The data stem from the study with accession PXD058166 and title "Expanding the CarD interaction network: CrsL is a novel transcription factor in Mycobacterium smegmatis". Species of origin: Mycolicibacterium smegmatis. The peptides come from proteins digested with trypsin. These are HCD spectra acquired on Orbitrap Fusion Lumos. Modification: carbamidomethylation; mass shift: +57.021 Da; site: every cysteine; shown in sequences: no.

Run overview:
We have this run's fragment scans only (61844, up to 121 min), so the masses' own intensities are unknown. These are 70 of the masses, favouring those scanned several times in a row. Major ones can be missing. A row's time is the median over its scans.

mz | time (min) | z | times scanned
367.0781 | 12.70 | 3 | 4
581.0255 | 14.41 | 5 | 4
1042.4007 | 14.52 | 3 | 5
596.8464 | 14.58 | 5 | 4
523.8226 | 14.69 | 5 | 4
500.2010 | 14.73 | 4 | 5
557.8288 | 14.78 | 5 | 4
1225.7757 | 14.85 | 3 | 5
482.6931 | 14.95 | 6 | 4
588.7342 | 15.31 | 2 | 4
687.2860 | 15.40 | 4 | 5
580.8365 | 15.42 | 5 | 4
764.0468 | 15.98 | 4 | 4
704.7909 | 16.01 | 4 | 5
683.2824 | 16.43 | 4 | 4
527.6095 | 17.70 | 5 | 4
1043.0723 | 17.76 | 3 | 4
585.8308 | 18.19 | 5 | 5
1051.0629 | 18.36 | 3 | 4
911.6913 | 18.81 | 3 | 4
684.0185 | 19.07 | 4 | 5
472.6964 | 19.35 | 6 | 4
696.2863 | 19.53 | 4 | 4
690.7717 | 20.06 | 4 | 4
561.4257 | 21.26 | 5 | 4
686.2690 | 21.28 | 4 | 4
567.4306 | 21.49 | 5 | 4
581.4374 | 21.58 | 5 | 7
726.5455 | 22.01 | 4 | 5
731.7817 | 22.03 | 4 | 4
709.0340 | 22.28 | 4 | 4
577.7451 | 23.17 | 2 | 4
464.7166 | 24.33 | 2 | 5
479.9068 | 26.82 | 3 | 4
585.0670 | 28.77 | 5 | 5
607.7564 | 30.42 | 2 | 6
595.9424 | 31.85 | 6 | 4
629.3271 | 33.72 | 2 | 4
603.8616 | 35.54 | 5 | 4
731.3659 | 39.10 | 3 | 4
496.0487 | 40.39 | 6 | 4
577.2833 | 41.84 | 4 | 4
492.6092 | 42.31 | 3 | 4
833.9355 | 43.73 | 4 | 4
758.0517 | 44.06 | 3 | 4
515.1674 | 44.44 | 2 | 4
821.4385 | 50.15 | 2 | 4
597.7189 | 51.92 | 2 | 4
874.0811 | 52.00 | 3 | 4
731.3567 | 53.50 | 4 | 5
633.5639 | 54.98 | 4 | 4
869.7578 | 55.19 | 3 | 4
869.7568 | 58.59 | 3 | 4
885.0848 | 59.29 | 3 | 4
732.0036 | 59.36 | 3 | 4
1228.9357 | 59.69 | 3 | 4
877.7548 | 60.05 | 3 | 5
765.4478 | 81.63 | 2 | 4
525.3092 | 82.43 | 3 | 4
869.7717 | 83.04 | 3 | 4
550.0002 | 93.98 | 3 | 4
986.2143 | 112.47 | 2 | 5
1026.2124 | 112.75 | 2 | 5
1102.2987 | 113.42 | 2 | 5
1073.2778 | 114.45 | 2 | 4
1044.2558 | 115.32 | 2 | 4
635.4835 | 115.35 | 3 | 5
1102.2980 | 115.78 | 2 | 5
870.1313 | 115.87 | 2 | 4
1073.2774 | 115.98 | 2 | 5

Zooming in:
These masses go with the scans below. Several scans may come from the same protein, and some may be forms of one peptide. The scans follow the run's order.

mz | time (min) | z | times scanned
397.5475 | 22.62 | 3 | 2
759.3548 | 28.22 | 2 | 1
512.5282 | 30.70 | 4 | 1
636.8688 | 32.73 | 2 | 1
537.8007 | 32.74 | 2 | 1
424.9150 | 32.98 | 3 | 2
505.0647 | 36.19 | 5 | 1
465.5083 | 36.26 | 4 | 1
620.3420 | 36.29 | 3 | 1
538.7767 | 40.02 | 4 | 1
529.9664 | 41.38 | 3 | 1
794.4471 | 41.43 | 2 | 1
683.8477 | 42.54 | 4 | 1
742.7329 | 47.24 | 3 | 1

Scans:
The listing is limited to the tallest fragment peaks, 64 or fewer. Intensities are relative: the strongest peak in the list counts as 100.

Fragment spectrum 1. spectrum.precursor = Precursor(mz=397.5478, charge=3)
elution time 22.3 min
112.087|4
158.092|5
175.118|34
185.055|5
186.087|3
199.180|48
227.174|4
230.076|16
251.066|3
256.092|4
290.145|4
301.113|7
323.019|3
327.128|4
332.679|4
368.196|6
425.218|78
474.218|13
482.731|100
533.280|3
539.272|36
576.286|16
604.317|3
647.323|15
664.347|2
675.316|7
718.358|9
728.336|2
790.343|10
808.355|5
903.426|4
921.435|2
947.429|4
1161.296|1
Call: LIDNAAFRDR (confident)
Protein: Geranylgeranyl reductase (MSMEI_0998, I7G7T9)
Annotation:
mz,ion
112.09,immonium R-NH3
158.09,y1-NH3
175.12,y1
186.09,int NA
199.18,a2
227.17,b2
230.08,int DN
290.15,y2
301.11,int DNA
332.68,y5^2+
368.20,y6^2+
425.22,y7^2+
474.22,y8-NH3^2+
482.73,y8^2+
539.27,y9^2+
576.29,y4-NH3
647.32,y5-NH3
664.35,y5
718.36,y6-NH3
947.43,y8-NH3

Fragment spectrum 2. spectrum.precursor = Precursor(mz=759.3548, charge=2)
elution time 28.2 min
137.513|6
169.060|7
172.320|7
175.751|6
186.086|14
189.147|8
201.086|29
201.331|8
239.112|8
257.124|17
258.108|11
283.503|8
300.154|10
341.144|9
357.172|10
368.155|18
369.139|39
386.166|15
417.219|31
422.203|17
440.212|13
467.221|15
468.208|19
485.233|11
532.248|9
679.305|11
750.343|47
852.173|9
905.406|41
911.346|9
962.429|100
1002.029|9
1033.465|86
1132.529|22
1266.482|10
Call: QGAEVAGPEFDANGR (confident)
Protein: Geranylgeranyl reductase (MSMEI_0998, I7G7T9)
Annotation:
mz,ion
169.06,b2-NH3
186.09,b2
201.09,int AE
239.11,b3-H2O
257.12,b3
258.11,int GAE
300.15,int AEV
368.16,b4-H2O
369.14,b4-NH3
386.17,b4
417.22,y4
467.22,b5-H2O
468.21,b5-NH3
485.23,b5
532.25,y5
679.31,y6
750.34,precursor-H2O^2+
905.41,y8
962.43,y9
1033.47,y10
1132.53,y11

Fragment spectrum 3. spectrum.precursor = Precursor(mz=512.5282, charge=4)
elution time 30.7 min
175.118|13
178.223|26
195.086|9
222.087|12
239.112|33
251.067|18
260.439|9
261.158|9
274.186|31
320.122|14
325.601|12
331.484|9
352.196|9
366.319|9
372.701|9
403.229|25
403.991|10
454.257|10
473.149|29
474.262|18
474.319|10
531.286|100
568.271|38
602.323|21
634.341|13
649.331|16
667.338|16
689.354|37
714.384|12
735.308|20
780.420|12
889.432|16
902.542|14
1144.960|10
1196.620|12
Call: THLDTVLLKHAESAGAEVR (confident)
Protein: Geranylgeranyl reductase (MSMEI_0998, I7G7T9)
Annotation:
mz,ion
175.12,y1
239.11,b2
274.19,y2
352.20,b3
403.23,y3
474.26,y4
531.29,y5
568.27,b5
602.32,y6
634.34,y12^2+
649.33,b6-H2O
667.34,b6
689.35,y7
714.38,b13-H2O^2+
780.42,b7
889.43,y9

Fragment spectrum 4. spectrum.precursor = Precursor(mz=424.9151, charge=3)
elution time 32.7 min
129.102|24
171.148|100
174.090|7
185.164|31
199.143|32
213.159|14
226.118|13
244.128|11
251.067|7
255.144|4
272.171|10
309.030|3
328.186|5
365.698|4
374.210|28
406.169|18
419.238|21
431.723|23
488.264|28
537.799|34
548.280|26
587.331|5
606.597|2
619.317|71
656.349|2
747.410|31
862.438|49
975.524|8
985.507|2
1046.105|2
Call: VVVLDKAEFPR (confident)
Protein: Geranylgeranyl reductase (MSMEI_0998, I7G7T9)
Annotation:
mz,ion
171.15,a2
185.16,int VL-CO
199.14,b2
213.16,int VL
244.13,int DK
255.14,y2-NH3
272.17,y2
328.19,int VLD
365.70,y6-NH3^2+
374.21,y6^2+
419.24,y3
431.72,y7^2+
488.26,y8^2+
537.80,y9^2+
548.28,y4
587.33,y10^2+
619.32,y5
747.41,y6
862.44,y7
975.52,y8

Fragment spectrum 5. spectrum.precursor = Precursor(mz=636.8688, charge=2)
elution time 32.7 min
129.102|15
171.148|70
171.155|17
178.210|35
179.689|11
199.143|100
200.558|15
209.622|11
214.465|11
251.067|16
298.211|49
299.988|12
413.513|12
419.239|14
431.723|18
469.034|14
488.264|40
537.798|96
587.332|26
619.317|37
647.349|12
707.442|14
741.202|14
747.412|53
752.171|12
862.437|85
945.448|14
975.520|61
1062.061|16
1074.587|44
The same neutral mass as scan 4, at another charge and at about the same time. Recurring here: that scan's y5, y6, y7, y7^2+, y8, y8^2+, y9^2+ and y10^2+.
Call: VVVLDKAEFPR (confident)
Protein: Geranylgeranyl reductase (MSMEI_0998, I7G7T9)
Annotation:
mz,ion
171.15,a2
199.14,b2
298.21,b3
419.24,y3
431.72,y7^2+
488.26,y8^2+
537.80,y9^2+
587.33,y10^2+
619.32,y5
707.44,b7-H2O
747.41,y6
862.44,y7
975.52,y8
1074.59,y9

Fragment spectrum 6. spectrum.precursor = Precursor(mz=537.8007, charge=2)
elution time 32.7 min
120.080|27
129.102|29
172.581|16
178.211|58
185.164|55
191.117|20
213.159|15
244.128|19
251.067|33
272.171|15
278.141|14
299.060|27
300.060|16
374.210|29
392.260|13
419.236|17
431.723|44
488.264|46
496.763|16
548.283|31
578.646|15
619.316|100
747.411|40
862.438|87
Against scan 5, this peptide measures about 198.14 Da lighter. The peaks in common include that scan's y3, y5, y6, y7, y7^2+ and y8^2+.
Call: VLDKAEFPR (confident)
Protein: Geranylgeranyl reductase (MSMEI_0998, I7G7T9)
Annotation:
mz,ion
120.08,immonium F
185.16,a2
213.16,b2
244.13,int DK
272.17,y2
374.21,y6^2+
419.24,y3
431.72,y7^2+
488.26,y8^2+
548.28,y4
619.32,y5
747.41,y6
862.44,y7

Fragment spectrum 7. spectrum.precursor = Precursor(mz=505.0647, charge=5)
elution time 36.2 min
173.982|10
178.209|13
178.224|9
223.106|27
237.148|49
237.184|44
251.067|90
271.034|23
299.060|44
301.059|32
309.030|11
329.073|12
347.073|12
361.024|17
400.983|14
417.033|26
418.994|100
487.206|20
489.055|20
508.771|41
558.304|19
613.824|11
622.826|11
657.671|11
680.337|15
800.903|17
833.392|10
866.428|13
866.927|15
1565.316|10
Call: AVSYLQKMGLADEVATYHRVNR (fairly confident)
Protein: Geranylgeranyl reductase (MSMEI_0998, I7G7T9)
Annotation:
mz,ion
508.77,y8^2+
558.30,y9^2+
613.82,y10-H2O^2+
622.83,y10^2+
680.34,y11^2+
800.90,y14^2+
866.43,y15^2+
866.93,y15^2+ isotope

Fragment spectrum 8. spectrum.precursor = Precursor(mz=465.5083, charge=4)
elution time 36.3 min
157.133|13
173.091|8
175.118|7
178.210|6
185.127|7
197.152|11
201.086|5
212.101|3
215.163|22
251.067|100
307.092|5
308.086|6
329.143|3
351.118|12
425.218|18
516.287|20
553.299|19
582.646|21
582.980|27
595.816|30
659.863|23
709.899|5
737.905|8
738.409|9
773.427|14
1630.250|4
Call: LAEAGVKLIDNAAFRDR (confident)
Protein: Geranylgeranyl reductase (MSMEI_0998, I7G7T9)
Annotation:
mz,ion
157.13,a2
175.12,y1
185.13,b2
329.14,int AEAG
425.22,y7^2+
582.65,y16^3+
582.98,y16^3+ isotope
595.82,y10^2+
659.86,y11^2+
737.91,y13^2+
738.41,y13^2+ isotope
773.43,y14^2+

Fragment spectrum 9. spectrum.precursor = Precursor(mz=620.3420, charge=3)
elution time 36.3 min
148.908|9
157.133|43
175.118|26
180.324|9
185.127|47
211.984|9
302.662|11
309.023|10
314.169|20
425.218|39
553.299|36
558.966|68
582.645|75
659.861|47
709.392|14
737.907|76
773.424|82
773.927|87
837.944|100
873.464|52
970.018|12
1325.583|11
The same neutral mass as scan 8, in a different charge state and at about the same time. The peaks in common include that scan's b2, y1, y7^2+, y11^2+, y13^2+, y14^2+ and y16^3+.
Call: LAEAGVKLIDNAAFRDR (confident)
Protein: Geranylgeranyl reductase (MSMEI_0998, I7G7T9)
Annotation:
mz,ion
157.13,a2
175.12,y1
185.13,b2
314.17,b3
425.22,y7^2+
558.97,y15^3+
582.65,y16^3+
659.86,y11^2+
709.39,y12^2+
737.91,y13^2+
773.42,y14^2+
773.93,y14^2+ isotope
837.94,y15^2+
873.46,y16^2+

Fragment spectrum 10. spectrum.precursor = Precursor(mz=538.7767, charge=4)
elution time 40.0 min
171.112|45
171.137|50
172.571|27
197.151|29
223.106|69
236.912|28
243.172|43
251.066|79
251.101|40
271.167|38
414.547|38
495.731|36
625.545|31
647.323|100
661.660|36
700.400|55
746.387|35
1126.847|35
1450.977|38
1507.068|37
Call: AVSYLQKMGLADEVATYHR (tentative)
Protein: Geranylgeranyl reductase (MSMEI_0998, I7G7T9), if the peptide is right
Annotation:
mz,ion
171.11,b2
495.73,y8^2+
647.32,y5
746.39,y6

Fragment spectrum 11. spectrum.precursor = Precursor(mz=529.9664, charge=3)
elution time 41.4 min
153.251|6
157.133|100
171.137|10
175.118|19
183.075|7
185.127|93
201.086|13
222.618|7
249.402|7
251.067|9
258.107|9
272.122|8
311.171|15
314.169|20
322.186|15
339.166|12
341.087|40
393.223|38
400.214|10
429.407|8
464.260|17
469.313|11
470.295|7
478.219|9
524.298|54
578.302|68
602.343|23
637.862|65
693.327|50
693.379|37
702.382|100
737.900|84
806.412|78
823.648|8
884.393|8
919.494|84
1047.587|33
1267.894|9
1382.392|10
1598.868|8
Compared with scan 8, this peptide measures about 271.13 Da lighter. Shared peaks include that scan's b2 and y1. Shifted by that mass, divided by the ion's charge: scan 8's y11^2+ to 524.30 (y9^2+ here), y13^2+ to 602.34 (y11^2+ here), y14^2+ to 637.86 (y12^2+ here).
Call: LAEAGVKLIDNAAFR (confident)
Protein: Geranylgeranyl reductase (MSMEI_0998, I7G7T9)
Annotation:
mz,ion
157.13,a2
175.12,y1
183.08,int AE-H2O
185.13,b2
201.09,int AE
258.11,int EAG
272.12,int AEA
314.17,b3
322.19,y2
393.22,y3
464.26,y4
470.30,int KLID
524.30,y9^2+
578.30,y5
602.34,y11^2+
637.86,y12^2+
693.33,y6
693.38,y13-H2O^2+
702.38,y13^2+
737.90,y14^2+
806.41,y7
919.49,y8
1047.59,y9

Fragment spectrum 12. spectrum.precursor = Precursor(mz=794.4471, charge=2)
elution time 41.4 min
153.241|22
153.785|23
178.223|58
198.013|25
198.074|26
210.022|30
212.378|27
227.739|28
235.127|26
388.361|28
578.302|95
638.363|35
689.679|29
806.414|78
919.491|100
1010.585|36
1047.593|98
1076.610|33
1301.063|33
The same neutral mass as scan 11, in a different charge state and at about the same time. The peaks in common include that scan's y5, y7, y8 and y9.
Call: LAEAGVKLIDNAAFR (fairly confident)
Protein: Geranylgeranyl reductase (MSMEI_0998, I7G7T9)
Annotation:
mz,ion
578.30,y5
806.41,y7
919.49,y8
1010.59,b10
1047.59,y9

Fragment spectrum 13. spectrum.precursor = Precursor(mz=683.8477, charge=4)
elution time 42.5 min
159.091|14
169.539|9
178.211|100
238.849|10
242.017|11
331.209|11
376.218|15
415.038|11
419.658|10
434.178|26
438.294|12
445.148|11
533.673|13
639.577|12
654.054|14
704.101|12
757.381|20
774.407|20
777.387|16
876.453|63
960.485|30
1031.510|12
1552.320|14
Call: TQRYDLVIAGGGPSGSAAAWQAAQTGAK (tentative)
Protein: Geranylgeranyl reductase (MSMEI_0998, I7G7T9), if the peptide is right
Annotation:
mz,ion
159.09,immonium W
376.22,y4
757.38,y8-NH3
774.41,y8
777.39,b6
876.45,b7
960.49,y9

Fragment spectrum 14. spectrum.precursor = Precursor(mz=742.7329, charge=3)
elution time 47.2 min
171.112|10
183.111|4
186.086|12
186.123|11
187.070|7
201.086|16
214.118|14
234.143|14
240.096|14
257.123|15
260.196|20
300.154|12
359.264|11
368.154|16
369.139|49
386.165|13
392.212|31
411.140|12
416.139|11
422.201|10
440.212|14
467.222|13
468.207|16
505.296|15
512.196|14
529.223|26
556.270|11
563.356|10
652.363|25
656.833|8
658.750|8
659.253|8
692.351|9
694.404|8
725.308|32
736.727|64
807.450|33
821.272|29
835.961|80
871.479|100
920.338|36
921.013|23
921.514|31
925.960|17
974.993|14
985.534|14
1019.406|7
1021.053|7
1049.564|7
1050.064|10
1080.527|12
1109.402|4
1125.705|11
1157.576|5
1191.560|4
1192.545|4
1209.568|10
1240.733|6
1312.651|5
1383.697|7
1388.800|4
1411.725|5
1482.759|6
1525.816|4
Against scan 2, this peptide measures about 708.48 Da heavier. The peaks in common include scan 2's b2, b3 and b4. Shifted by that mass: scan 2's y4 to 1125.71 (y11 here), y5 to 1240.73 (y12 here).
Call: QGAEVAGPEFDANGRVIGVVLK (confident)
Protein: Geranylgeranyl reductase (MSMEI_0998, I7G7T9)
Annotation:
mz,ion
171.11,int VA
186.09,b2
187.07,int DA
201.09,int AE
240.10,b3-NH3
257.12,b3
260.20,y2
300.15,int AEV
359.26,y3
368.15,b4-H2O
369.14,b4-NH3
386.17,b4
467.22,b5-H2O
468.21,b5-NH3
556.27,b6
563.36,y11^2+
694.40,y13^2+
736.73,precursor-H2O^3+
807.45,y15^2+
835.96,y16^2+
871.48,y17^2+
921.01,y18^2+
921.51,y18^2+ isotope
974.99,b20-H2O^2+
985.53,y19^2+
1021.05,y20^2+
1049.56,y21^2+
1050.06,y21^2+ isotope
1125.71,y11
1240.73,y12

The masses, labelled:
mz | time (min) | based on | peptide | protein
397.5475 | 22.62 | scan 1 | LIDNAAFRDR | Geranylgeranyl reductase (I7G7T9)
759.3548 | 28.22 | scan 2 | QGAEVAGPEFDANGR | Geranylgeranyl reductase (I7G7T9)
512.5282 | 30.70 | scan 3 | THLDTVLLKHAESAGAEVR | Geranylgeranyl reductase (I7G7T9)
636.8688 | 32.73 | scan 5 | VVVLDKAEFPR | Geranylgeranyl reductase (I7G7T9)
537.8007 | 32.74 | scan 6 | VLDKAEFPR | Geranylgeranyl reductase (I7G7T9)
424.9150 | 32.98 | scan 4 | VVVLDKAEFPR | Geranylgeranyl reductase (I7G7T9)
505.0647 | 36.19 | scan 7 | AVSYLQKMGLADEVATYHRVNR | Geranylgeranyl reductase (I7G7T9)
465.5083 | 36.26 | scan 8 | LAEAGVKLIDNAAFRDR | Geranylgeranyl reductase (I7G7T9)
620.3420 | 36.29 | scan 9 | LAEAGVKLIDNAAFRDR | Geranylgeranyl reductase (I7G7T9)
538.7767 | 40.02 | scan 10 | AVSYLQKMGLADEVATYHR (uncertain) | Geranylgeranyl reductase (I7G7T9), if the peptide is right
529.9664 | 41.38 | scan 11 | LAEAGVKLIDNAAFR | Geranylgeranyl reductase (I7G7T9)
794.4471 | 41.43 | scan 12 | LAEAGVKLIDNAAFR | Geranylgeranyl reductase (I7G7T9)
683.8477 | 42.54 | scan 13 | TQRYDLVIAGGGPSGSAAAWQAAQTGAK (uncertain) | Geranylgeranyl reductase (I7G7T9), if the peptide is right
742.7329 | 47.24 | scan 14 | QGAEVAGPEFDANGRVIGVVLK | Geranylgeranyl reductase (I7G7T9)

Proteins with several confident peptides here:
- Scans 1, 2, 3, 4, 5, 6, 7, 8, 9, 11, 12 and 14: 9 peptides of Geranylgeranyl reductase (MSMEI_0998, I7G7T9). These scans cover residues 30-40, 52-73, 102-142 and 361-377 of its 395 residues. Scans 10 and 13 may belong here too.